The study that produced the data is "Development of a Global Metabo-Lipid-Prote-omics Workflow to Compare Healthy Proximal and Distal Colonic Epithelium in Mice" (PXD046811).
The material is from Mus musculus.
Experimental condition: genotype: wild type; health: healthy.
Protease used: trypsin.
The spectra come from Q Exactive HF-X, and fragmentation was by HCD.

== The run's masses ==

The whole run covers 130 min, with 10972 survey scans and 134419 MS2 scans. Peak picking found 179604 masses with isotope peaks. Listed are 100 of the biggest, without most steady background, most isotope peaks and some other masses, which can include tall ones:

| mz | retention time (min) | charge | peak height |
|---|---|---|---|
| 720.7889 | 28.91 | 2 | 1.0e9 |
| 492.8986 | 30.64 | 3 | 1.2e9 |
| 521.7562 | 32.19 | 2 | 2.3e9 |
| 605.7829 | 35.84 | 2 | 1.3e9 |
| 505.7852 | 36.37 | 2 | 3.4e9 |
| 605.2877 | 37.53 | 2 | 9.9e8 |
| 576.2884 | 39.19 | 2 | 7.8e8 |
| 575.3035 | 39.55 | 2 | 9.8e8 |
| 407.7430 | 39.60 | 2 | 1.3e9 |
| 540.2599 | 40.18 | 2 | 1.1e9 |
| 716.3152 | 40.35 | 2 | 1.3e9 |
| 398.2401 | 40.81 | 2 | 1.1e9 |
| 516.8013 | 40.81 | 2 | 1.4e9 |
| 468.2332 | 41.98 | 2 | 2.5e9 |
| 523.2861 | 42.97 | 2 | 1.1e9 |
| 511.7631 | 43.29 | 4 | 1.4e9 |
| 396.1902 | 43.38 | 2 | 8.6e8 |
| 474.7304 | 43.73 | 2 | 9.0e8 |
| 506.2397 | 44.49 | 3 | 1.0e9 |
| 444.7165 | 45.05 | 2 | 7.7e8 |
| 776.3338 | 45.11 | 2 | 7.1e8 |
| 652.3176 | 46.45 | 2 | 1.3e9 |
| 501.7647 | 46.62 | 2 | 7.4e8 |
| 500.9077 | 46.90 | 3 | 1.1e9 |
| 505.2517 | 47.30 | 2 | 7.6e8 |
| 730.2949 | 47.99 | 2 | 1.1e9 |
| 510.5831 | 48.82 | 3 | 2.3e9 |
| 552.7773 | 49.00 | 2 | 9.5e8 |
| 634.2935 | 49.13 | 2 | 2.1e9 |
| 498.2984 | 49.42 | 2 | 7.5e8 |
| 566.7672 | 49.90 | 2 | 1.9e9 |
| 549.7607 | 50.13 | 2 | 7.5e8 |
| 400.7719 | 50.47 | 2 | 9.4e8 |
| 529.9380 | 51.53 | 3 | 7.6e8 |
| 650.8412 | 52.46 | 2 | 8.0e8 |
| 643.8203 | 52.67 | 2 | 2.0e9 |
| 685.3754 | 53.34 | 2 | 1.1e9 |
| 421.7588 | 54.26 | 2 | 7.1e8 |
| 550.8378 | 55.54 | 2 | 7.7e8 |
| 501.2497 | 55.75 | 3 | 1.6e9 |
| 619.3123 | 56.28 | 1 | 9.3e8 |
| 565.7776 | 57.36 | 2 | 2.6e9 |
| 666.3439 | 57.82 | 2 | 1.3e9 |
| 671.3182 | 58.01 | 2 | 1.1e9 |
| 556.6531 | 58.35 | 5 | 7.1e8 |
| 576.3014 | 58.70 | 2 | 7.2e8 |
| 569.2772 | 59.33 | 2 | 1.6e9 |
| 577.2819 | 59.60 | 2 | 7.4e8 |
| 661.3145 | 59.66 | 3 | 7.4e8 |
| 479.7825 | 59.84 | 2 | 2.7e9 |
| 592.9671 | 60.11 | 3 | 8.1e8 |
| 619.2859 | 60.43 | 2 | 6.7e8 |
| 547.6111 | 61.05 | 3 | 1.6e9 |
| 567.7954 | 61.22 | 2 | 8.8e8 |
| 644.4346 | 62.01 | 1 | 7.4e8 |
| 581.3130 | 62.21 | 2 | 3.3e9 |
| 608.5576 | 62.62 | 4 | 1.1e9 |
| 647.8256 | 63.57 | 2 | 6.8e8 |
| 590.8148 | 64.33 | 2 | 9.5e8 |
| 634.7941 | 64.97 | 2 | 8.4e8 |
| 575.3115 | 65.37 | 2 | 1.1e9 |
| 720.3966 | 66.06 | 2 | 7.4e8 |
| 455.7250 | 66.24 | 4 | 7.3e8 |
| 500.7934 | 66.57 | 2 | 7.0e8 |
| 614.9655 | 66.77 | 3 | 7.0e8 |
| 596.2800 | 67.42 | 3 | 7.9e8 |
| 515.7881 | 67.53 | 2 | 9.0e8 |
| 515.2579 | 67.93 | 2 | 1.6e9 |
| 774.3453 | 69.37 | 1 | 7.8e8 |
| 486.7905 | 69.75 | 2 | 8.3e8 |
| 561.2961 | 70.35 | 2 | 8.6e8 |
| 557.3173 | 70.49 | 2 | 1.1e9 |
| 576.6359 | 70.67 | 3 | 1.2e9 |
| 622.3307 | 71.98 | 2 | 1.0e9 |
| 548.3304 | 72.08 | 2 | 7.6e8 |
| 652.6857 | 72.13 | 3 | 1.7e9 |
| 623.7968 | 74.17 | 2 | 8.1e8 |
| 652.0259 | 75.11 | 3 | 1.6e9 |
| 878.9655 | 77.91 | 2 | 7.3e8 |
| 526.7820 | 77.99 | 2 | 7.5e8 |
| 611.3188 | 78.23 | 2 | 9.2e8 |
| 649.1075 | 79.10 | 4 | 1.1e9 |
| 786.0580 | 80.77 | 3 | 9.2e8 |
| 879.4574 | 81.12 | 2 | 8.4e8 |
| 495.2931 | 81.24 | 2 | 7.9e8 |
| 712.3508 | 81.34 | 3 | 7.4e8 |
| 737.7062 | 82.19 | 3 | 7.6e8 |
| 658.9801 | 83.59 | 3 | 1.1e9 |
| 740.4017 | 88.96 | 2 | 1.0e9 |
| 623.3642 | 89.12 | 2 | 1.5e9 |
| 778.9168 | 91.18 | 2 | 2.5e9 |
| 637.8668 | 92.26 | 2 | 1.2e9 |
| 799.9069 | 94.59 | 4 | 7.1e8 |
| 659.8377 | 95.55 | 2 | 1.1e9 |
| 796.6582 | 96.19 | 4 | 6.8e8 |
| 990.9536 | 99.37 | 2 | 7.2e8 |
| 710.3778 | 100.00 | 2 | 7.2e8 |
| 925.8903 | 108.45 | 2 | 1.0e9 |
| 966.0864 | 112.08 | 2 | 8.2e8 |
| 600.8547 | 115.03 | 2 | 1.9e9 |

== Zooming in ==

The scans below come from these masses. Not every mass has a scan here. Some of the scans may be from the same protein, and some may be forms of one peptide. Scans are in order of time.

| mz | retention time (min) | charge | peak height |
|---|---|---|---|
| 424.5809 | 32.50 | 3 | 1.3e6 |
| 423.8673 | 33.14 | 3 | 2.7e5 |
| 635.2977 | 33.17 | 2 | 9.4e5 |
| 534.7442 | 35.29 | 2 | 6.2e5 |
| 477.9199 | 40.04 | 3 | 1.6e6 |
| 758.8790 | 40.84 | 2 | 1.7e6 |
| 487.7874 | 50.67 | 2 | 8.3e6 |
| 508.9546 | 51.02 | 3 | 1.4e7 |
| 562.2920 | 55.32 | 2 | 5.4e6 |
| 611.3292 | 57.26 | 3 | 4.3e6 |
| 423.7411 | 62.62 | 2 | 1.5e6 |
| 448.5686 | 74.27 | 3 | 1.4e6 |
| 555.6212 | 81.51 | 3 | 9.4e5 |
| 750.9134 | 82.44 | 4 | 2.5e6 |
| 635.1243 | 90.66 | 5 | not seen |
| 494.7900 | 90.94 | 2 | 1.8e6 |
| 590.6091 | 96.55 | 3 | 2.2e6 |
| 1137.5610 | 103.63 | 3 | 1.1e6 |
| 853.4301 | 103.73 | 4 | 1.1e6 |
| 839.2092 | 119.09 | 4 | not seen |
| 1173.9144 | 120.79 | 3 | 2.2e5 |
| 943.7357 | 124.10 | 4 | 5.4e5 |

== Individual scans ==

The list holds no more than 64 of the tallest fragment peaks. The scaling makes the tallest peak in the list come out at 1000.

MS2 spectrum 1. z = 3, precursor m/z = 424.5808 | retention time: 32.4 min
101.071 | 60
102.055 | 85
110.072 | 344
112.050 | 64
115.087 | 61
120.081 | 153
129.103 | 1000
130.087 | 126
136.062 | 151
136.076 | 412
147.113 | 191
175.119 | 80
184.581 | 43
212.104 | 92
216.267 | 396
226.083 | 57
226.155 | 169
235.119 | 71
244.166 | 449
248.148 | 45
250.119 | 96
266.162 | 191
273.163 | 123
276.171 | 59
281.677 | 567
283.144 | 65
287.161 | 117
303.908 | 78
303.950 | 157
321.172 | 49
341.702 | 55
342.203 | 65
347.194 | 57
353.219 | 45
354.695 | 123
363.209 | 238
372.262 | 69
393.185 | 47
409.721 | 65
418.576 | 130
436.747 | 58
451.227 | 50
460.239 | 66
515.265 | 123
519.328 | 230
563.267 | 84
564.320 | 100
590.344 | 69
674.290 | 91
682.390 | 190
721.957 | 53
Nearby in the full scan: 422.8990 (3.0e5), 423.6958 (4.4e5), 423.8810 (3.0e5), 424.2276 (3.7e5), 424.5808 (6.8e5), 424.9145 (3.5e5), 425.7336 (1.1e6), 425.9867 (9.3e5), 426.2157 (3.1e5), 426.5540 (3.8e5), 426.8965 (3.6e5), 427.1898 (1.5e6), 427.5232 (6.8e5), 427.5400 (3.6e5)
Fragment assignments: 147.113 = y_1+ +K; 244.166 = y_2+ +P; 372.262 = y_3+ +K; 519.328 = y_4+ +F; 682.390 = y_5+ +Y; 341.702 = y_5++; 266.162 = b_2+ +HK; 363.209 = b_3+ +P; 590.344 = b_5+ +NI; 129.103 = y_1-H2O+; 130.087 = y_1-NH3+; 226.155 = y_2-H2O+; 248.148 = b_2-H2O+; 460.239 = b_4-NH3+; 287.161 = b_5-NH3++; 418.576 = precursor-H2O+++; 212.104 = PN internal; 276.171 = FK internal; 110.072 = immonium H; 120.081 = immonium F; 136.076 = immonium Y
Putative peptide: HKPNIYFKPK
Assignment confidence: 0.99
From: Developmentally-regulated GTP-binding protein 2 (Drg2, Q9QXB9)

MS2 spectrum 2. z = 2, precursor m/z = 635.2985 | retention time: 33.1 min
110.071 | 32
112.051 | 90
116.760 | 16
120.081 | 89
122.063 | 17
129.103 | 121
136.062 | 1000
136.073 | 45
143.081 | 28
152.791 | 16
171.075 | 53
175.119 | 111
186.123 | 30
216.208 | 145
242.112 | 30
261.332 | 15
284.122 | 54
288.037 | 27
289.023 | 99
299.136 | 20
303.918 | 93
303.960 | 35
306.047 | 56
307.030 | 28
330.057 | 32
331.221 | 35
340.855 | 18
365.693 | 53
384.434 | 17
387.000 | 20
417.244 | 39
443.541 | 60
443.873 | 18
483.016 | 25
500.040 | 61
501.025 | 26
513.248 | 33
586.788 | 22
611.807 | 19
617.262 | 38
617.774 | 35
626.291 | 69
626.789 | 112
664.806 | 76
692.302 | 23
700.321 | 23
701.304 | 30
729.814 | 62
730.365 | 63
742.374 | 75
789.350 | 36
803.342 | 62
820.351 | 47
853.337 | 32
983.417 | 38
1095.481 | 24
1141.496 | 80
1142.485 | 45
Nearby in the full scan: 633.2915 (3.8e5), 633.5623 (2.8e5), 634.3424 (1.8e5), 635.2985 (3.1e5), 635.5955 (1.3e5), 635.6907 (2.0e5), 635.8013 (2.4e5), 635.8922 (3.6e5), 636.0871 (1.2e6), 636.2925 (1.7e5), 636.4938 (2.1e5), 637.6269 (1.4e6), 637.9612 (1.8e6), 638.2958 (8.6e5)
Fragment assignments: 175.119 = y_1+ +R; 417.244 = y_3+ +LE; 692.302 = y_5+ +C(+57.02)D; 820.351 = y_6+ +Q; 983.417 = y_7+ +Y; 1141.496 = y_9+ +GT; 186.123 = b_2+ +KG; 853.337 = b_7+; 1095.481 = b_9+ +LE; 803.342 = y_6-NH3+; 626.291 = precursor-H2O++; 626.789 = precursor-NH3++; 136.073 = immonium Y
Putative peptide: KGTYQC(+57.02)DLER
Assignment confidence: 0.99
From: A-kinase anchor protein 13 (Akap13, E9Q394)

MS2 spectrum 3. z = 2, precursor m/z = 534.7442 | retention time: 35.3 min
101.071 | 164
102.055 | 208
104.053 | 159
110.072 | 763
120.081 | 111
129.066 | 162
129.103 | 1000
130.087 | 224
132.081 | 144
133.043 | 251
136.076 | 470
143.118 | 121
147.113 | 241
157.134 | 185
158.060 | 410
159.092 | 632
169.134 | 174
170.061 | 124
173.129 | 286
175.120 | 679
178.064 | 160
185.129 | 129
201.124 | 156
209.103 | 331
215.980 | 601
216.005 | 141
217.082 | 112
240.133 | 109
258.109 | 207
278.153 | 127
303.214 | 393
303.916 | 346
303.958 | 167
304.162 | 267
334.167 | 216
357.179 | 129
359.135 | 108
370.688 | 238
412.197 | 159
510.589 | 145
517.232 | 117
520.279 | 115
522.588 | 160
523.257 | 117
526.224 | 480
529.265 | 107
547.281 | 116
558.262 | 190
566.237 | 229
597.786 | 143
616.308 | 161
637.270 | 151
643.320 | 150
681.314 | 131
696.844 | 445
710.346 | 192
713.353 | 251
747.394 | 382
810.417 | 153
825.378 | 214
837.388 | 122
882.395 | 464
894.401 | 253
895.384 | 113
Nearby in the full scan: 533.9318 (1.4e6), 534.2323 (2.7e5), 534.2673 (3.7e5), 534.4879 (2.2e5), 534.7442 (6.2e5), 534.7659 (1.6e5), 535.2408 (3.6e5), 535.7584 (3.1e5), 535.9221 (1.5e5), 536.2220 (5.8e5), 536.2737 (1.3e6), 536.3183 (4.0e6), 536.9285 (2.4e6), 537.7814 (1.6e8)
Fragment assignments: 175.120 = y_1+ +R; 303.214 = y_2+ +K; 547.281 = y_4+ +ED; 710.346 = y_5+ +Y; 825.378 = y_6+ +D; 882.395 = y_7+ +G; 359.135 = b_3+ +WGD; 526.224 = precursor-NH3++; 102.055 = immonium E; 136.076 = immonium Y; 159.092 = immonium W
Putative peptide: WGDYEDKR
Assignment confidence: 0.99
From: Beta-1,4-mannosyl-glycoprotein 4-beta-N-acetylglucosaminyltransferase (Mgat3, Q10470)

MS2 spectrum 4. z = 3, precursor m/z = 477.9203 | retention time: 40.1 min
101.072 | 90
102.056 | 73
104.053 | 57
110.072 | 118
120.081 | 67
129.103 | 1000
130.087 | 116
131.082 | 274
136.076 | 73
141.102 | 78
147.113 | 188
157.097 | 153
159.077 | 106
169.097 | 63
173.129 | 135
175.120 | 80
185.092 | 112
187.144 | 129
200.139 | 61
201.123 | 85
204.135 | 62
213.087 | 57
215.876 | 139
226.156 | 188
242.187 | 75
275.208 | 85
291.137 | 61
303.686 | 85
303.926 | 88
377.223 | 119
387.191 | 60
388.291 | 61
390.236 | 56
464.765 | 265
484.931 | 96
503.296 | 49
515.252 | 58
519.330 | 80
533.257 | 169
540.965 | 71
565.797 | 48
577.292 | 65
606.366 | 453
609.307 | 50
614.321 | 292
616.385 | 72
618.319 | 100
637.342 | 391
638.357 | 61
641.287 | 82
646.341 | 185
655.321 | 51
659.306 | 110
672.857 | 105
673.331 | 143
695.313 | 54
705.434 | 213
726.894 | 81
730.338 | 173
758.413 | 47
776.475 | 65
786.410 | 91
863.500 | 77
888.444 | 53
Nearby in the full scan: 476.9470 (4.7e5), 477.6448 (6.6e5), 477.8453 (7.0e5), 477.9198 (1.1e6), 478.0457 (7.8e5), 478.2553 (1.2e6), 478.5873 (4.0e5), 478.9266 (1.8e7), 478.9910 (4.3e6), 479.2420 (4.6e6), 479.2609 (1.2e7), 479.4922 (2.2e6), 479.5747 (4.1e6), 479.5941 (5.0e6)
Fragment assignments: 147.113 = y_1+ +K; 533.257 = y_4+ +EQE; 646.341 = y_5+ +I; 637.342 = y_11++; 672.857 = y_12++ +A; 159.077 = b_2+ +SA; 673.331 = b_7+; 786.410 = b_8+ +L; 129.103 = y_1-H2O+; 130.087 = y_1-NH3+; 387.191 = y_3-NH3+; 515.252 = y_4-H2O+; 655.321 = b_7-H2O+; 131.082 = a_2+; 758.413 = a_8+; 101.072 = immonium Q; 102.056 = immonium E
Putative peptide: SASRPSSLIEQEK
Assignment confidence: 0.99
From: A-kinase anchor protein 13 (Akap13, E9Q394)

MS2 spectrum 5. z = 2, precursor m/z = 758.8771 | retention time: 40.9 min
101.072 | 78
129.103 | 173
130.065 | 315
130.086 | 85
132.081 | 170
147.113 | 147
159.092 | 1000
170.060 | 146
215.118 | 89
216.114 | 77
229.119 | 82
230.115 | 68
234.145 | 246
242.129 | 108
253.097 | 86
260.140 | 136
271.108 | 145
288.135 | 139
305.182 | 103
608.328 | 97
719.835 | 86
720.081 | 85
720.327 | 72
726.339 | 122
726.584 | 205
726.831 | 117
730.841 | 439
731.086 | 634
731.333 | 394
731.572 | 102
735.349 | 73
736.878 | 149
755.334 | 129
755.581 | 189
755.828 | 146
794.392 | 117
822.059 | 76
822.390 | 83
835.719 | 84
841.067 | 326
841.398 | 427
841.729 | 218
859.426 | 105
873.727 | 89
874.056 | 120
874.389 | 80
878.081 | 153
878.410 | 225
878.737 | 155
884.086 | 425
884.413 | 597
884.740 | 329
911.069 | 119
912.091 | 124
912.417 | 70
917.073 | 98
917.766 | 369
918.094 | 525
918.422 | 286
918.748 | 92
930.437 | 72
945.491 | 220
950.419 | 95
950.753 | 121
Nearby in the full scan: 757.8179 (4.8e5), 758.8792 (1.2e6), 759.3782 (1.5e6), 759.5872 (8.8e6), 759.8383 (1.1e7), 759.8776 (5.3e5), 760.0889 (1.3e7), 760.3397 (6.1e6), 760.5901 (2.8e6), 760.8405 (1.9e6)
Fragment assignments: 147.113 = y_1+ +K; 945.491 = y_9+; 229.119 = b_2+ +VE; 129.103 = y_1-H2O+; 130.086 = y_1-NH3+; 101.072 = immonium Q
Putative peptide: VETQNPSLSSPETK
Assignment confidence: 0.60
From: A-kinase anchor protein 13 (Akap13, E9Q394), if the peptide is right

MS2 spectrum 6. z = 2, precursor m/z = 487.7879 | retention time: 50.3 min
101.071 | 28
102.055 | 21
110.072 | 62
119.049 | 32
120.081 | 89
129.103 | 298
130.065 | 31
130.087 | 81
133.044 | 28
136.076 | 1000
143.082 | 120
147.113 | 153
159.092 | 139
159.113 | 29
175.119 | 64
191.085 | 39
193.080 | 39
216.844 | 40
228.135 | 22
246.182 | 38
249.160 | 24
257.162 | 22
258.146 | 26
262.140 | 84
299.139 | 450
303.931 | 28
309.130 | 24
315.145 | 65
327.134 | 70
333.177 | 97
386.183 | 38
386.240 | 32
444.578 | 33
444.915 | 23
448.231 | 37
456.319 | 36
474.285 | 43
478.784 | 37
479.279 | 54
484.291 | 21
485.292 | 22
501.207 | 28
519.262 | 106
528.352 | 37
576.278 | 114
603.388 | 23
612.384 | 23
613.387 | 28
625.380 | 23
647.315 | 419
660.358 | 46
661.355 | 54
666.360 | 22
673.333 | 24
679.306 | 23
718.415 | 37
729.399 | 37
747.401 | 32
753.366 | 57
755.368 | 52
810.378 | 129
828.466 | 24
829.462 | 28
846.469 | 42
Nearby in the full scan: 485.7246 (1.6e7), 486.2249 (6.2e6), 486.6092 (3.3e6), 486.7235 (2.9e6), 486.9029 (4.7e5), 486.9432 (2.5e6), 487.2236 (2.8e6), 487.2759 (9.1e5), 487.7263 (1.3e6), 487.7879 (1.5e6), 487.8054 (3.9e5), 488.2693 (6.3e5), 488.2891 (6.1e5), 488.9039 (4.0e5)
Fragment assignments: 147.113 = y_1+ +K; 246.182 = y_2+ +V; 456.319 = y_4+ +PL; 603.388 = y_5+ +F; 718.415 = y_6+ +D; 846.469 = y_7+ +Q; 257.162 = b_2+ +KQ; 519.262 = b_4+ +DF; 729.399 = b_6+ +PL; 828.466 = b_7+ +V; 129.103 = y_1-H2O+; 130.087 = y_1-NH3+; 478.784 = precursor-H2O++; 479.279 = precursor-NH3++; 101.071 = immonium Q; 120.081 = immonium F
Putative peptide: KQDFPLVK
Assignment confidence: 0.99
From: V-type proton ATPase subunit E 1 (Atp6v1e1, P50518)
Apparently also in the isolation window: YYAGWADK [z=2] - 262.140 = y_2+; 327.134 = b_2+; 333.177 = y_3+; 576.278 = y_5+; 647.315 = y_6+; 810.378 = y_7+

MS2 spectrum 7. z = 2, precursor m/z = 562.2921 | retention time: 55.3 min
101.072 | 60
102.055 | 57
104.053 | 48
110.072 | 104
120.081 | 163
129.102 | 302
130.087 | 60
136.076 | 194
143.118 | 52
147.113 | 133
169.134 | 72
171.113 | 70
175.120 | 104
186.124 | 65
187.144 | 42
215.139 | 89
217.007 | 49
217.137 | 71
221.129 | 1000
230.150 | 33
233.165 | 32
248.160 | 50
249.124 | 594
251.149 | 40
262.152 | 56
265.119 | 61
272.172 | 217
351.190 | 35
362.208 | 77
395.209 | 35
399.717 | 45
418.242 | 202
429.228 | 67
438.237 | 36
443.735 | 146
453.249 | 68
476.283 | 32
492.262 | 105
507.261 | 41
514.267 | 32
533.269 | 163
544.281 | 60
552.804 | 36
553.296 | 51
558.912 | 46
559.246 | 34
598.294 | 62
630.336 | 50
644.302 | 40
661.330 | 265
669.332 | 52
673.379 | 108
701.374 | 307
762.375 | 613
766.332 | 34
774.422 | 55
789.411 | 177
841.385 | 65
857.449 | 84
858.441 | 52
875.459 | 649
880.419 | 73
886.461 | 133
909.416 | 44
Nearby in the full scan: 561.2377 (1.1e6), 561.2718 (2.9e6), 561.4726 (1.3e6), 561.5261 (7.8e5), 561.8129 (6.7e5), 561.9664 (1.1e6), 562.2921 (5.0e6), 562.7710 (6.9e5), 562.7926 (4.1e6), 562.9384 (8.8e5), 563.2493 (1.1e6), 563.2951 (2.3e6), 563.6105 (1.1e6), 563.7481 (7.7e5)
Fragment assignments: 175.120 = y_1+ +R; 262.152 = y_2+ +S; 418.242 = y_4+ +GV; 533.269 = y_5+ +D; 661.330 = y_6+ +Q; 762.375 = y_7+ +T; 875.459 = y_8+ +L; 438.237 = y_8++; 249.124 = b_2+ +TF; 362.208 = b_3+ +L; 644.302 = y_6-NH3+; 857.449 = y_8-H2O+; 858.441 = y_8-NH3+; 429.228 = y_8-H2O++; 221.129 = a_2+; 187.144 = LT-CO internal; 215.139 = LT internal; 101.072 = immonium Q; 120.081 = immonium F
Putative peptide: TFLTQDGVSR
Assignment confidence: 0.99
From: Beta-1,4-mannosyl-glycoprotein 4-beta-N-acetylglucosaminyltransferase (Mgat3, Q10470)
Apparently also in the isolation window: TARPFGAPPPTDSTLR [z=3] - 476.283 = y_4+; 630.336 = b_6+; 701.374 = b_7+; 789.411 = y_7+; 886.461 = y_8+

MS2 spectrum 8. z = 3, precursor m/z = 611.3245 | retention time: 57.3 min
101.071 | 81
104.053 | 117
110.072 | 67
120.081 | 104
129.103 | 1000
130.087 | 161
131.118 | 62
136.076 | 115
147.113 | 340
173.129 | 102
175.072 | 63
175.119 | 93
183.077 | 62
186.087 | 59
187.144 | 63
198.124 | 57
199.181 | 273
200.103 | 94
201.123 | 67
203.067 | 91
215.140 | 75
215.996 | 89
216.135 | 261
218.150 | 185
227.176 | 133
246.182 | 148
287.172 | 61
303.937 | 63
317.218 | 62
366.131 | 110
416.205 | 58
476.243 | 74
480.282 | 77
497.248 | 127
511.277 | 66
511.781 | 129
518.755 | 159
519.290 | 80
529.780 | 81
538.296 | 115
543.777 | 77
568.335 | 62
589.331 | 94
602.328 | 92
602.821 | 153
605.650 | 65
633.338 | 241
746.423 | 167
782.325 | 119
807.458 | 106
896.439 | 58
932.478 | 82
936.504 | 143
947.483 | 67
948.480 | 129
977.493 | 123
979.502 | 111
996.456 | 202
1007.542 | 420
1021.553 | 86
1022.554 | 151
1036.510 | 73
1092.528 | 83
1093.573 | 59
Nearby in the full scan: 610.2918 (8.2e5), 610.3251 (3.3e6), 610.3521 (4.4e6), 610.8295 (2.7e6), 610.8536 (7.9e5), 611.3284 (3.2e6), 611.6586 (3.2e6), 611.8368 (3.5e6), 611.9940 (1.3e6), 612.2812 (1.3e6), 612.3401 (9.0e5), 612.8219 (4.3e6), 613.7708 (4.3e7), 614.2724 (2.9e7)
Fragment assignments: 147.113 = y_1+ +K; 218.150 = y_2+ +A; 317.218 = y_3+ +V; 519.290 = y_5+ +AM; 633.338 = y_6+ +N; 746.423 = y_7+ +L; 203.067 = b_2+ +SD; 543.777 = b_9++; 129.103 = y_1-H2O+; 130.087 = y_1-NH3+; 201.123 = y_2-NH3+; 175.072 = a_2+; 605.650 = precursor-NH3+++; 101.071 = immonium Q; 104.053 = immonium M
Putative peptide: SDQQKKEELLNAMVAK
Assignment confidence: 0.90
From: Coronin-7 (Coro7, Q9D2V7)

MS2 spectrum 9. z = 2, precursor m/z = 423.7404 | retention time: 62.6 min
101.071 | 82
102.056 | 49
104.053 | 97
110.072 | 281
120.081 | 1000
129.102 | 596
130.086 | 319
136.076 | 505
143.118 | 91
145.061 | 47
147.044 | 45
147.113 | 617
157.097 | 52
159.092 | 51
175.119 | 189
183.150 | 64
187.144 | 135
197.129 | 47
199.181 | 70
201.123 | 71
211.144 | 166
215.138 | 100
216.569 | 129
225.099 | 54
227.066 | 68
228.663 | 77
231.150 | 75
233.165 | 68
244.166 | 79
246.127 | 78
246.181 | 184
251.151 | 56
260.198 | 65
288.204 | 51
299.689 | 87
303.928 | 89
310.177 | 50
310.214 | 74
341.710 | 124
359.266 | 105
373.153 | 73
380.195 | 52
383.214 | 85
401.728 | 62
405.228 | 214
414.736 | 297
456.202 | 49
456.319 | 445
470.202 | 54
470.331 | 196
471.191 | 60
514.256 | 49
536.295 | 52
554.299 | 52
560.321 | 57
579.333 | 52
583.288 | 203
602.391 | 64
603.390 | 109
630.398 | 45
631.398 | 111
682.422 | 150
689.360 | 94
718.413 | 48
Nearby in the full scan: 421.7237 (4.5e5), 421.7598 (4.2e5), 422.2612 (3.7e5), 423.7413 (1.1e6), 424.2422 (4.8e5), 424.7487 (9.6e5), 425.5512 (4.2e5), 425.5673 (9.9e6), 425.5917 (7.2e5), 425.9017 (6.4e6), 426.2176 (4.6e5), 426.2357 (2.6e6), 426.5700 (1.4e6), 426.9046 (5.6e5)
Compared with scan 6, the neutral mass is about 128.09 Da lighter. Shared peaks include scan 6's y_1+, y_2+, y_4+, y_5+ and y_6+.
Fragment assignments: 147.113 = y_1+ +K; 246.181 = y_2+ +V; 359.266 = y_3+ +L; 456.319 = y_4+ +P; 228.663 = y_4++; 603.390 = y_5+ +F; 718.413 = y_6+ +D; 129.102 = y_1-H2O+; 130.086 = y_1-NH3+; 227.066 = b_2-NH3+; 373.153 = b_3-H2O+; 470.202 = b_4-H2O+; 471.191 = b_4-NH3+; 583.288 = b_5-H2O+; 101.071 = a_1+; 414.736 = precursor-H2O++; 183.150 = PL-CO internal; 211.144 = PL internal; 310.214 = PLV internal; 120.081 = immonium F
Putative peptide: QDFPLVK
Assignment confidence: 0.99
From: V-type proton ATPase subunit E 1 (Atp6v1e1, P50518)

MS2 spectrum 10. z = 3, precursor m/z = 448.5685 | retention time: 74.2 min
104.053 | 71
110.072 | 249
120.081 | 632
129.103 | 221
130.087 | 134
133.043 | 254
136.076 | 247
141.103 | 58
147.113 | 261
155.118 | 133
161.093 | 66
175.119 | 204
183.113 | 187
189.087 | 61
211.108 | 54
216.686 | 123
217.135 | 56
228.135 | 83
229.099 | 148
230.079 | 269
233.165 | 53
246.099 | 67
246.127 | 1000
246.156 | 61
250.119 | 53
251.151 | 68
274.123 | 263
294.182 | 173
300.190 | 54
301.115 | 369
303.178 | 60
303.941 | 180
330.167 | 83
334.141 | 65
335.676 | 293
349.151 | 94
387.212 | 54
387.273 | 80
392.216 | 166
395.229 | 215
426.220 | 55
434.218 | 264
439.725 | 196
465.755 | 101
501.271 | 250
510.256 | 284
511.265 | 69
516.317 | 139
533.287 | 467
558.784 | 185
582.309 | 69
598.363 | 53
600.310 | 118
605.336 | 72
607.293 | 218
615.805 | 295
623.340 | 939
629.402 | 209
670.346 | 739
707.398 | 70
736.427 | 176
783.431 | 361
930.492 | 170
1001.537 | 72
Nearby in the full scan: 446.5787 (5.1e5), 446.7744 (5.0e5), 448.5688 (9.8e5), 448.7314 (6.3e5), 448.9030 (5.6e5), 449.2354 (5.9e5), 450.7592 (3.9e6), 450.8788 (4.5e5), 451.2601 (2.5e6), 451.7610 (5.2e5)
Fragment assignments: 175.119 = y_1+ +R; 303.178 = y_2+ +Q; 434.218 = y_3+ +M; 533.287 = y_4+ +V; 670.346 = y_5+ +H; 335.676 = y_5++; 783.431 = y_6+ +L; 392.216 = y_6++; 930.492 = y_7+ +F; 465.755 = y_7++; 1001.537 = y_8+ +A; 501.271 = y_8++; 558.784 = y_9++ +D; 615.805 = y_10++ +N; 228.135 = b_2+ +IN; 607.293 = y_10-NH3++; 211.108 = b_2-NH3+; 301.115 = NDA internal; 334.141 = DAF internal; 104.053 = immonium M; 110.072 = immonium H; 120.081 = immonium F
Putative peptide: INDAFLHVMQR
Assignment confidence: 0.99
From: Quinone oxidoreductase-like protein 2 (Cryzl2, Q3UNZ8)

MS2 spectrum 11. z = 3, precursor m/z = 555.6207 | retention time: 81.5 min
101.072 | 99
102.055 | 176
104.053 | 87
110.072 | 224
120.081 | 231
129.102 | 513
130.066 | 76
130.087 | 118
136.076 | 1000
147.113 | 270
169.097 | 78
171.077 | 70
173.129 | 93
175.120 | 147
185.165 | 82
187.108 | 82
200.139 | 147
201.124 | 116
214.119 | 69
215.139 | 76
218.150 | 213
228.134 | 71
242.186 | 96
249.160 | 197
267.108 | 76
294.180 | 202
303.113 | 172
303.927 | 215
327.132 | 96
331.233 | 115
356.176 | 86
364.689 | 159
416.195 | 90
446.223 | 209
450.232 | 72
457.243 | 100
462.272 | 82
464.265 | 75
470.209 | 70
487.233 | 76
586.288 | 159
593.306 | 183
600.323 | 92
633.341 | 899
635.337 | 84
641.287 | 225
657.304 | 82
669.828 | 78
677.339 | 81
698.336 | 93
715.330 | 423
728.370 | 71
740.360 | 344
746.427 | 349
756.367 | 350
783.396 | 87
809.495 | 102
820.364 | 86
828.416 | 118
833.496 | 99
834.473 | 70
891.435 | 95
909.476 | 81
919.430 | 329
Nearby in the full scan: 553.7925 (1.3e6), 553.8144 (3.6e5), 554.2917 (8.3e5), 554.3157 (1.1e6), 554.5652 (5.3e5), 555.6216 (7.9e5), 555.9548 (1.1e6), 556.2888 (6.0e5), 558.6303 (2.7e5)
Fragment assignments: 147.113 = y_1+ +K; 218.150 = y_2+ +A; 331.233 = y_3+ +L; 462.272 = y_4+ +M; 633.341 = y_6+ +GN; 746.427 = y_7+ +L; 909.476 = y_8+ +Y; 669.828 = y_11++ +HEY; 783.396 = y_13++ +NI; 214.119 = b_2+ +VN; 464.265 = b_4+ +IH; 593.306 = b_5+ +E; 756.367 = b_6+ +Y; 919.430 = b_7+ +Y; 129.102 = y_1-H2O+; 130.087 = y_1-NH3+; 200.139 = y_2-H2O+; 201.124 = y_2-NH3+; 728.370 = a_6+; 891.435 = a_7+; 228.134 = NI internal; 267.108 = HE internal; 303.113 = GNM internal; 327.132 = YY internal; 416.195 = LGNM internal; 102.055 = immonium E; 104.053 = immonium M; 110.072 = immonium H; 136.076 = immonium Y
Putative peptide: VNIHEYYLGNMLAK
Assignment confidence: 0.99
From: Endoplasmic reticulum lectin 1 (Erlec1, Q8VEH8)

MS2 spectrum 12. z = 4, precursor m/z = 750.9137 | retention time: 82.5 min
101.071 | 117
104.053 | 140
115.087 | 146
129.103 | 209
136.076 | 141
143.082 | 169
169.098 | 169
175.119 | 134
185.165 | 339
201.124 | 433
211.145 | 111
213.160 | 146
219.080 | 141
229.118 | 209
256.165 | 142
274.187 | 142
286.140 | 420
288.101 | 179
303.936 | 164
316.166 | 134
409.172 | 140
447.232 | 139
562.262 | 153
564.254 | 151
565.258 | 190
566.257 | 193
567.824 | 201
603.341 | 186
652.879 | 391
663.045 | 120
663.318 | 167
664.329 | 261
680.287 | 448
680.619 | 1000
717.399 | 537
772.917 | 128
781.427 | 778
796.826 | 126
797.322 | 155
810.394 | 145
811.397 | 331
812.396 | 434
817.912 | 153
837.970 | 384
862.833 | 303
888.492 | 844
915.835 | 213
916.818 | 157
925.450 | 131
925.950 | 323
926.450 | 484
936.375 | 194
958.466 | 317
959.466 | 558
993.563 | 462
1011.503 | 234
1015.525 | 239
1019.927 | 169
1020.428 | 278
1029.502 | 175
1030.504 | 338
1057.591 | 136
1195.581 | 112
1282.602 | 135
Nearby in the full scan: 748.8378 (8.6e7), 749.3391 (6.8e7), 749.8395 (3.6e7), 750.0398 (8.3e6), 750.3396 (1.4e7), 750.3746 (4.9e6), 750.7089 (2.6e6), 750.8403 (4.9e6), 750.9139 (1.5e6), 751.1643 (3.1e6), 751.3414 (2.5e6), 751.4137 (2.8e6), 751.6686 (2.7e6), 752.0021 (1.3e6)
Fragment assignments: 175.119 = y_1+ +R; 274.187 = y_2+ +V; 567.824 = y_10++; 603.341 = y_11++ +A; 652.879 = y_12++ +V; 717.399 = y_13++ +E; 781.427 = y_14++ +Q; 837.970 = y_15++ +I; 888.492 = y_16++ +T; 993.563 = y_18++ +PL; 1057.591 = y_19++ +Q; 915.835 = y_24+++; 143.082 = b_2+ +AA; 256.165 = b_3+ +L; 1015.525 = b_9+; 772.917 = y_14-NH3++; 115.087 = a_2+; 101.071 = immonium Q
Putative peptide: AALC(+57.02)TELKQPLTIQEVAPRPVGPQEVR
Assignment confidence: 0.99
From: Quinone oxidoreductase-like protein 2 (Cryzl2, Q3UNZ8)

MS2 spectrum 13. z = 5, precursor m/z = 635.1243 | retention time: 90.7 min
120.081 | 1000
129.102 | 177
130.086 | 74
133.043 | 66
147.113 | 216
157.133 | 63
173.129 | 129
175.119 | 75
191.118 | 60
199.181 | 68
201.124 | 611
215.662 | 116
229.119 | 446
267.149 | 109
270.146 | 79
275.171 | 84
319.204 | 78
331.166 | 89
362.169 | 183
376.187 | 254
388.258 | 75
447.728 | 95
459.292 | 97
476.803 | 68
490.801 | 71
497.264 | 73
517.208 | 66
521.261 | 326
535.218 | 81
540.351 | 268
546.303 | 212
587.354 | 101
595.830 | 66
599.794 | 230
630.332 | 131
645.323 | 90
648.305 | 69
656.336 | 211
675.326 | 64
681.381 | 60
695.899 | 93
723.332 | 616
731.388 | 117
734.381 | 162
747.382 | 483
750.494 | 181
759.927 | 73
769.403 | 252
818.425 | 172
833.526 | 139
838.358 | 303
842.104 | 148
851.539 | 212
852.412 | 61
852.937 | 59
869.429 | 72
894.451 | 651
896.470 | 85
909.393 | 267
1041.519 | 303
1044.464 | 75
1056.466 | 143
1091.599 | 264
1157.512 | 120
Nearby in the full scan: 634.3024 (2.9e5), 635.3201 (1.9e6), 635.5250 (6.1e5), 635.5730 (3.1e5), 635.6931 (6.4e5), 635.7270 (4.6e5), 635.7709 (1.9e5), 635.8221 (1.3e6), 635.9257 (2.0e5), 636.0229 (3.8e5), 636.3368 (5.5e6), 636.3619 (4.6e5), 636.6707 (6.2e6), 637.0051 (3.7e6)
Fragment assignments: 175.119 = y_1+ +R; 546.303 = y_4+ +ENK; 869.429 = y_7+ +GHE; 599.794 = y_10++ +SLE; 656.336 = y_11++ +I; 734.381 = y_13++ +GV; 731.388 = y_20+++; 769.403 = y_21+++ +N; 818.425 = y_22+++ +F; 842.104 = y_23+++ +A; 535.218 = b_5+; 648.305 = b_6+ +I; 852.937 = b_16++; 852.412 = y_7-NH3+; 517.208 = b_5-H2O+; 120.081 = immonium F; 133.043 = immonium C(cam)
Putative peptide: SSC(+57.02)SLIAFNSDRPGVLGVISLEGHEENKR
Assignment confidence: 0.90
From: Coronin-7 (Coro7, Q9D2V7)
Apparently also in the isolation window: DLFFC(+57.02)QALQK [z=2] - 147.113 = y_1+; 229.119 = b_2+; 275.171 = y_2+; 376.187 = b_3+; 388.258 = y_3+; 459.292 = y_4+; 587.354 = y_5+; 747.382 = y_6+; 894.451 = y_7+; 1041.519 = y_8+

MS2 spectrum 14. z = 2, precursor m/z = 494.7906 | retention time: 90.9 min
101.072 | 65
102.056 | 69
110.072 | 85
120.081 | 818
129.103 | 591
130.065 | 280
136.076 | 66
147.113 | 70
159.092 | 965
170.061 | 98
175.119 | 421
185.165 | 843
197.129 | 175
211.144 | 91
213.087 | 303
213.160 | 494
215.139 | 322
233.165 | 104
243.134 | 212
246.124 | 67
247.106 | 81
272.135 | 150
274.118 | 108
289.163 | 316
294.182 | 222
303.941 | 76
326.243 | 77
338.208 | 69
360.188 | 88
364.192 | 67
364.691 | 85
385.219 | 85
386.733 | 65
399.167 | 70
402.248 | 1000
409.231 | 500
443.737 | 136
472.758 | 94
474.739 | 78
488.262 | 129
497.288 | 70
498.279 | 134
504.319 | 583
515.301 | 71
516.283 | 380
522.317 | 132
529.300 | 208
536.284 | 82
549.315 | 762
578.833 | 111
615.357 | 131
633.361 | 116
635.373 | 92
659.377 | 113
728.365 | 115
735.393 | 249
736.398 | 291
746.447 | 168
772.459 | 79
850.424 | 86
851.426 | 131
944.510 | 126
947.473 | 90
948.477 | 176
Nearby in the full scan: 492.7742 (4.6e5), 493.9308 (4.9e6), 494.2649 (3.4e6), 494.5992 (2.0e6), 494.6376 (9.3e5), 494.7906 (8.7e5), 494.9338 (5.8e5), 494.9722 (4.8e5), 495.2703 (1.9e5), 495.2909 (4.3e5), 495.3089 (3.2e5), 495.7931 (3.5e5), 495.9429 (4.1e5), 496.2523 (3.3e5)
Fragment assignments: 147.113 = y_1+ +K; 294.182 = y_2+ +F; 504.319 = y_4+ +PL; 633.361 = y_5+ +E; 746.447 = y_6+ +L; 243.134 = b_2+ +EL; 129.103 = y_1-H2O+; 615.357 = y_5-H2O+; 338.208 = b_3-H2O+; 102.056 = a_1+; 215.139 = a_2+; 120.081 = immonium F
Putative peptide: ELLEPLFK
Assignment confidence: 0.85
From: Endoplasmic reticulum lectin 1 (Erlec1, Q8VEH8)
Apparently also in the isolation window: LVLVLGDLHIPHR [z=3] - 175.119 = y_1+; 213.160 = b_2+; 326.243 = b_3+; 409.231 = y_3+; 522.317 = y_4+; 659.377 = y_5+; 772.459 = y_6+; 944.510 = y_8+

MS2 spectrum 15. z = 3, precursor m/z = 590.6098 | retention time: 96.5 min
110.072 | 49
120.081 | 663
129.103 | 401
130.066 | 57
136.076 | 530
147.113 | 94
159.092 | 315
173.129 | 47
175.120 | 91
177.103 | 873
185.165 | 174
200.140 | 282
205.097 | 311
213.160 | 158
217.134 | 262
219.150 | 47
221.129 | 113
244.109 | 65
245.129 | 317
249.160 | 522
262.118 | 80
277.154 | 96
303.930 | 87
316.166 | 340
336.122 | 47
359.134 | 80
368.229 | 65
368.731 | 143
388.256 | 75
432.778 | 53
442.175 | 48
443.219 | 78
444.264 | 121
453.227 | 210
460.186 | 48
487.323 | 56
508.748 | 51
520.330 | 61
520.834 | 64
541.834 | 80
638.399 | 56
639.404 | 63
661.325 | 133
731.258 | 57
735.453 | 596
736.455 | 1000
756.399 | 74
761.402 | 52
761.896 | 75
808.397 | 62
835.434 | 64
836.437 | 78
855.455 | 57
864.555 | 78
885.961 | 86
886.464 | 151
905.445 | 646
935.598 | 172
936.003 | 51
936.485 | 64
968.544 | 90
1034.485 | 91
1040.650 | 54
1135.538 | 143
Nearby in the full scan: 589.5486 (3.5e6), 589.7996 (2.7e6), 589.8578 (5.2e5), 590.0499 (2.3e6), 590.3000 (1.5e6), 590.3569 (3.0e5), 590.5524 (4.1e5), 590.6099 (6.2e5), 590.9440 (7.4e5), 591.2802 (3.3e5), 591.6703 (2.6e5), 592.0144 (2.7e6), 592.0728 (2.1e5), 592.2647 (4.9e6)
Fragment assignments: 175.120 = y_1+ +R; 443.219 = y_3+ +HM; 661.325 = y_5+ +AF; 808.397 = y_6+ +F; 905.445 = y_7+ +P; 453.227 = y_7++; 1034.485 = y_8+ +E; 1135.538 = y_9+ +T; 277.154 = b_2+ +LY; 508.748 = y_8-H2O++; 249.160 = a_2+; 316.166 = PFA internal; 336.122 = YDG internal; 359.134 = DGW internal; 460.186 = DGWT internal; 110.072 = immonium H; 120.081 = immonium F; 136.076 = immonium Y; 159.092 = immonium W
Putative peptide: LYDGWTEPFAFHMR
Assignment confidence: 0.99
From: Beta-1,4-mannosyl-glycoprotein 4-beta-N-acetylglucosaminyltransferase (Mgat3, Q10470)

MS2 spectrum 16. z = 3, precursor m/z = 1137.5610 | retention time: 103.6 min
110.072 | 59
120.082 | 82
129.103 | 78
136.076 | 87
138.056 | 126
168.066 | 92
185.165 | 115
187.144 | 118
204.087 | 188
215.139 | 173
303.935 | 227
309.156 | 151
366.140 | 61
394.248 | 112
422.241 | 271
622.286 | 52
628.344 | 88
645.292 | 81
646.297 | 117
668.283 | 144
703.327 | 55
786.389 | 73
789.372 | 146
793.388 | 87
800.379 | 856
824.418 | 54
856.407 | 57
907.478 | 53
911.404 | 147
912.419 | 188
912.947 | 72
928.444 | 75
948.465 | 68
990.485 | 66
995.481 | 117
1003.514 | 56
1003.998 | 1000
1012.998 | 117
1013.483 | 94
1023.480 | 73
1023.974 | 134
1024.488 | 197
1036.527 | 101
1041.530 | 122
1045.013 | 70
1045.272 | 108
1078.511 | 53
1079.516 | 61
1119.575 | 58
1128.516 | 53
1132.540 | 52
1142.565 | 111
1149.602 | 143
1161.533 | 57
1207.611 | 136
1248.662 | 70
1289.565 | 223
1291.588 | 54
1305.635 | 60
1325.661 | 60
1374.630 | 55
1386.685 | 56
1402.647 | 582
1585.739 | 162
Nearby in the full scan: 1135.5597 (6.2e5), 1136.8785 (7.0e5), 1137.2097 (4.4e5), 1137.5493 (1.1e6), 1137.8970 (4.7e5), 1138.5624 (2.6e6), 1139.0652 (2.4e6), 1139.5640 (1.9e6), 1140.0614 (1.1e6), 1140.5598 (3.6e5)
Fragment assignments: 907.478 = y_9+; 1036.527 = y_10+ +E; 1149.602 = y_11+ +L; 1248.662 = y_12+ +V; 1012.998 = y_20++; 928.444 = b_8+; 1041.530 = b_9+ +L; 1386.685 = b_12+ +PFT; 129.103 = y_1-H2O+; 1003.998 = y_20-H2O++; 120.082 = immonium F; 136.076 = immonium Y
Putative peptide: GQYQEKPPLPFTPGMEFSGAVLETGTDVSTVK
Assignment confidence: 0.60
From: Quinone oxidoreductase-like protein 2 (Cryzl2, Q3UNZ8), if the peptide is right

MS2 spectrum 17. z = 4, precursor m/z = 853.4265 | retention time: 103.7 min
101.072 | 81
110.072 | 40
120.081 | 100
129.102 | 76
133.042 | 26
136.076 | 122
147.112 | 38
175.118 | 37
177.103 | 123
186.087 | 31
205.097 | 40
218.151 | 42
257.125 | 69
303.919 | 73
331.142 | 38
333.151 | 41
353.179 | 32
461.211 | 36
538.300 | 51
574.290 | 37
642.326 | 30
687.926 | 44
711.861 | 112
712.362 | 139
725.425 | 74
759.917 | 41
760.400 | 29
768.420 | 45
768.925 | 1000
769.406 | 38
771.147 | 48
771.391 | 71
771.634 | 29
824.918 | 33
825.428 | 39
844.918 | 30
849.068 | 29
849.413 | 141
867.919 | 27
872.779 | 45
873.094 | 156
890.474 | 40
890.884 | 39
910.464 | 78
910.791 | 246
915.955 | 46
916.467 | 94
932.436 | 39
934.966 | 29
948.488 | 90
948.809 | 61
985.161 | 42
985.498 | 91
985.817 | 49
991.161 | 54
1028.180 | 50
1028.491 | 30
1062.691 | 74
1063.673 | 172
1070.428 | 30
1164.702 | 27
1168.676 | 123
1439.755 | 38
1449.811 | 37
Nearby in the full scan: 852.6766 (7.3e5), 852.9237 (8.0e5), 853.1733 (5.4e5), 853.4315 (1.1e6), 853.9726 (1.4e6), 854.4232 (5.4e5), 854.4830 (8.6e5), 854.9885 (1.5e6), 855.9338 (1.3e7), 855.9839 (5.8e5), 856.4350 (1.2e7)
Fragment assignments: 147.112 = y_1+ +K; 186.087 = b_2+ +GQ; 129.102 = y_1-H2O+; 331.142 = b_3-H2O+; 101.072 = immonium Q; 120.081 = immonium F; 136.076 = immonium Y
Putative peptide: GQYQEKPPLPFTPGMEFSGAVLETGTDVSTVK
Assignment confidence: 0.60
From: Quinone oxidoreductase-like protein 2 (Cryzl2, Q3UNZ8), if the peptide is right

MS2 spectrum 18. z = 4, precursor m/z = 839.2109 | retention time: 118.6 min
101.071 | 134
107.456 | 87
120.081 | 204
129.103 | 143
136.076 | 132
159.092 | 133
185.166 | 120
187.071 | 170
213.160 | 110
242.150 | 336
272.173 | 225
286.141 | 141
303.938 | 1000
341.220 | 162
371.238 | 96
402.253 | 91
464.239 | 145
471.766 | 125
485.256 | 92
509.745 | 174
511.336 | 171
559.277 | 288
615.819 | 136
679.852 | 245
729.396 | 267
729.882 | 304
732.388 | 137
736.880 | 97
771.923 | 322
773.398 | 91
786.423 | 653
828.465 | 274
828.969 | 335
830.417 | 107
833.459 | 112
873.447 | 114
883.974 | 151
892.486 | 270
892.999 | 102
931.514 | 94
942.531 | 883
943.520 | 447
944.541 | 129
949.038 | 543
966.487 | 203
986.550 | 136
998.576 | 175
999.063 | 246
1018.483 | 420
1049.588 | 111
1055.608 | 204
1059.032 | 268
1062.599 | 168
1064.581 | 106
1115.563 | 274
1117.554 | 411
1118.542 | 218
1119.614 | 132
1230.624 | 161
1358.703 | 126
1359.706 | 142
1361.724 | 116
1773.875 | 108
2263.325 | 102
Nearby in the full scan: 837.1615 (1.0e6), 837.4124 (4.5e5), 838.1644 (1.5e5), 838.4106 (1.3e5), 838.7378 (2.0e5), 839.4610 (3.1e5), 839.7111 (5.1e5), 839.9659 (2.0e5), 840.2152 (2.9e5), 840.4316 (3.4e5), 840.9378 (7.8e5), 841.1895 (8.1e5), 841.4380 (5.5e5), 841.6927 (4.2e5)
Fragment assignments: 272.173 = y_2+ +PR; 371.238 = y_3+ +V; 732.388 = y_6+ +SHH; 942.531 = y_8+ +PI; 471.766 = y_8++; 1055.608 = y_9+ +I; 771.923 = y_14++; 828.465 = y_15++ +L; 892.486 = y_16++ +Q; 949.038 = y_17++ +L; 998.576 = y_18++ +V; 1062.599 = y_19++ +Q; 511.336 = b_5+; 729.396 = b_7+ +MS; 1018.483 = b_9+ +C(+57.02)E; 509.745 = b_9++; 1117.554 = b_10+ +V; 559.277 = b_10++; 1230.624 = b_11+ +L; 615.819 = b_11++; 1358.703 = b_12+ +Q; 679.852 = b_12++; 883.974 = y_16-NH3++; 185.166 = VL-CO internal; 213.160 = VL internal; 242.150 = LQ internal; 341.220 = VLQ internal; 101.071 = immonium Q; 828.969 = y_15++ M+1; 1359.706 = b_12+ M+1
Putative peptide: RALAVMSC(+57.02)EVLQVLQLSDTAIIPISHHVPR
Assignment confidence: 0.99
From: Coronin-7 (Coro7, Q9D2V7)

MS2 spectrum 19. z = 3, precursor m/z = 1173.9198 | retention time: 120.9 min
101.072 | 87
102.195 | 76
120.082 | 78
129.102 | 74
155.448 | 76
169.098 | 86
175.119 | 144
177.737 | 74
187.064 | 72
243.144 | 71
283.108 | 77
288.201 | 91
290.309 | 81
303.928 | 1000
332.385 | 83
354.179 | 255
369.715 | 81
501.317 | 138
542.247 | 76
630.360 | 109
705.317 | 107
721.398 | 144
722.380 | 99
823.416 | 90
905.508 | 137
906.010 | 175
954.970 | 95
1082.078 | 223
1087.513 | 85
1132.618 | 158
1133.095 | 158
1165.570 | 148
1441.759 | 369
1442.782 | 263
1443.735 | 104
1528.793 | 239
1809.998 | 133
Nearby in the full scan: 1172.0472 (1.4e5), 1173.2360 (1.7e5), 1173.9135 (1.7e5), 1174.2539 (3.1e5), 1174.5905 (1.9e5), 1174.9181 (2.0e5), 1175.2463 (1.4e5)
Fragment assignments: 175.119 = y_1+ +R; 288.201 = y_2+ +L; 501.317 = y_4+ +NV; 630.360 = y_5+ +E; 1441.759 = y_12+; 721.398 = y_12++; 1528.793 = y_13+ +S; 1809.998 = y_16+ +PAL; 905.508 = y_16++; 1082.078 = y_19++ +PQQ; 1132.618 = y_20++ +T; 542.247 = b_5+; 705.317 = b_6+ +Y; 283.108 = b_3-H2O+; 354.179 = PQQ internal; 101.072 = immonium Q; 906.010 = y_16++ M+1
Putative peptide: GENQLYC(+57.02)YEVTPQQPALSPVTQC(+57.02)ILENVLR
Assignment confidence: 0.90
From: Coronin-7 (Coro7, Q9D2V7)

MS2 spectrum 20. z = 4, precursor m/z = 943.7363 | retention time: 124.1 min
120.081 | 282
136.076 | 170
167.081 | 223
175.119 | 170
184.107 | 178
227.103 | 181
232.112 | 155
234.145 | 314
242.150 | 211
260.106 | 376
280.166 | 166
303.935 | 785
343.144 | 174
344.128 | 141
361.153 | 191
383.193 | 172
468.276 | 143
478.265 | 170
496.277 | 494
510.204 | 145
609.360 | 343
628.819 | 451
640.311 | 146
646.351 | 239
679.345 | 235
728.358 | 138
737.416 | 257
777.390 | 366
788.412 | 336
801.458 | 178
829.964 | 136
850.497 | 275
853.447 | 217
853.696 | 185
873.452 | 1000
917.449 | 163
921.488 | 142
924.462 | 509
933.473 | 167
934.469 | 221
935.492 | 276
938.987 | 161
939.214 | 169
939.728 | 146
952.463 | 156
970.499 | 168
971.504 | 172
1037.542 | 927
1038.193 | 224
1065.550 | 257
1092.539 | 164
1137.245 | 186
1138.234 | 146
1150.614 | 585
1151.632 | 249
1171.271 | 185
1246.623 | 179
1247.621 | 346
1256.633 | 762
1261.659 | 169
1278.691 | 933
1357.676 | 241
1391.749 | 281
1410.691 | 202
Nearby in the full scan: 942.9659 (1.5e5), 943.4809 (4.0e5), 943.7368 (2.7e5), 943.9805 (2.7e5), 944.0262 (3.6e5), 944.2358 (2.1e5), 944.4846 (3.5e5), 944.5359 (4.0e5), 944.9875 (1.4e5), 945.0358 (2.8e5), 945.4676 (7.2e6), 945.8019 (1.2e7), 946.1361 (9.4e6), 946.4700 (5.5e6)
Fragment assignments: 175.119 = y_1+ +R; 788.412 = y_6+; 917.449 = y_7+ +E; 1256.633 = y_10+ +PEI; 628.819 = y_10++; 1357.676 = y_11+ +T; 679.345 = y_11++; 970.499 = y_16++; 1038.193 = y_27+++; 1137.245 = y_30+++ +PSL; 260.106 = b_2+ +QM; 361.153 = b_3+ +T; 343.144 = b_3-H2O+; 344.128 = b_3-NH3+; 640.311 = b_6-H2O+; 1092.539 = b_20-NH3++; 232.112 = a_2+; 938.987 = precursor-NH3++++; 120.081 = immonium F
Putative peptide: QMTPSLPEAFLDKGVTDLQEVITPEIEPLDC(+57.02)KR at M+2
Assignment confidence: 0.90
From: A-kinase anchor protein 13 (Akap13, E9Q394)

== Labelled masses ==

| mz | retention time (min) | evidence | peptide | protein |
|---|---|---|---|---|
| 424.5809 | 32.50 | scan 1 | HKPNIYFKPK | Drg2 |
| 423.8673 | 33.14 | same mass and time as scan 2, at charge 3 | KGTYQC(+57.02)DLER | Akap13 |
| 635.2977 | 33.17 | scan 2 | KGTYQC(+57.02)DLER | Akap13 |
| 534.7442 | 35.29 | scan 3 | WGDYEDKR | Mgat3 |
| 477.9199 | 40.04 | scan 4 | SASRPSSLIEQEK | Akap13 |
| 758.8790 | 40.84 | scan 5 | VETQNPSLSSPETK (uncertain) | Akap13, if the peptide is right |
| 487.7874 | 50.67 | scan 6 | KQDFPLVK | Atp6v1e1 |
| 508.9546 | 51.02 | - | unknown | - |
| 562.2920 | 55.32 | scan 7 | TFLTQDGVSR | Mgat3 |
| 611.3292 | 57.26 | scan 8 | SDQQKKEELLNAMVAK | Coro7 |
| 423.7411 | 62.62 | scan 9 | QDFPLVK | Atp6v1e1 |
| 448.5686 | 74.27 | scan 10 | INDAFLHVMQR | Cryzl2 |
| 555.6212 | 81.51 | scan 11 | VNIHEYYLGNMLAK | Erlec1 |
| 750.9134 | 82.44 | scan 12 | AALC(+57.02)TELKQPLTIQEVAPRPVGPQEVR | Cryzl2 |
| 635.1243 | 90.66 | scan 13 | SSC(+57.02)SLIAFNSDRPGVLGVISLEGHEENKR | Coro7 |
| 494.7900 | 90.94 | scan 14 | ELLEPLFK | Erlec1 |
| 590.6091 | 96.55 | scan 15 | LYDGWTEPFAFHMR | Mgat3 |
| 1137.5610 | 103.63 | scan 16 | GQYQEKPPLPFTPGMEFSGAVLETGTDVSTVK (uncertain) | Cryzl2, if the peptide is right |
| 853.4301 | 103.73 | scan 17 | GQYQEKPPLPFTPGMEFSGAVLETGTDVSTVK (uncertain) | Cryzl2, if the peptide is right |
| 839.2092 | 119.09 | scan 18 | RALAVMSC(+57.02)EVLQVLQLSDTAIIPISHHVPR | Coro7 |
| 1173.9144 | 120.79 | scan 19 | GENQLYC(+57.02)YEVTPQQPALSPVTQC(+57.02)ILENVLR | Coro7 |
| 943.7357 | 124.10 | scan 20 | QMTPSLPEAFLDKGVTDLQEVITPEIEPLDC(+57.02)KR at M+2 | Akap13 |

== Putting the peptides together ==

- Scans 2, 4 and 20: 3 peptides of A-kinase anchor protein 13 (Akap13, E9Q394). These scans cover residues 1106-1138, 2525-2537 and 2608-2617 of its 2776 residues. Scan 5 may belong here too.
- Scans 3, 7 and 15: 3 peptides of Beta-1,4-mannosyl-glycoprotein 4-beta-N-acetylglucosaminyltransferase (Mgat3, Q10470). These scans cover residues 298-307, 336-349 and 447-454 of its 538 residues.
- Scans 6 and 9: 2 peptides of V-type proton ATPase subunit E 1 (Atp6v1e1, P50518). These scans cover residues 138-145 of its 226 residues.
- Scans 8, 13, 18 and 19: 4 peptides of Coronin-7 (Coro7, Q9D2V7). These scans cover residues 40-68, 281-310, 318-347 and 885-900 of its 922 residues.
- Scans 10 and 12: 2 peptides of Quinone oxidoreductase-like protein 2 (Cryzl2, Q3UNZ8). These scans cover residues 29-55 and 329-339 of its 350 residues. Scans 16 and 17 may belong here too.
- Scans 11 and 14: 2 peptides of Endoplasmic reticulum lectin 1 (Erlec1, Q8VEH8). These scans cover residues 102-109 and 144-157 of its 483 residues.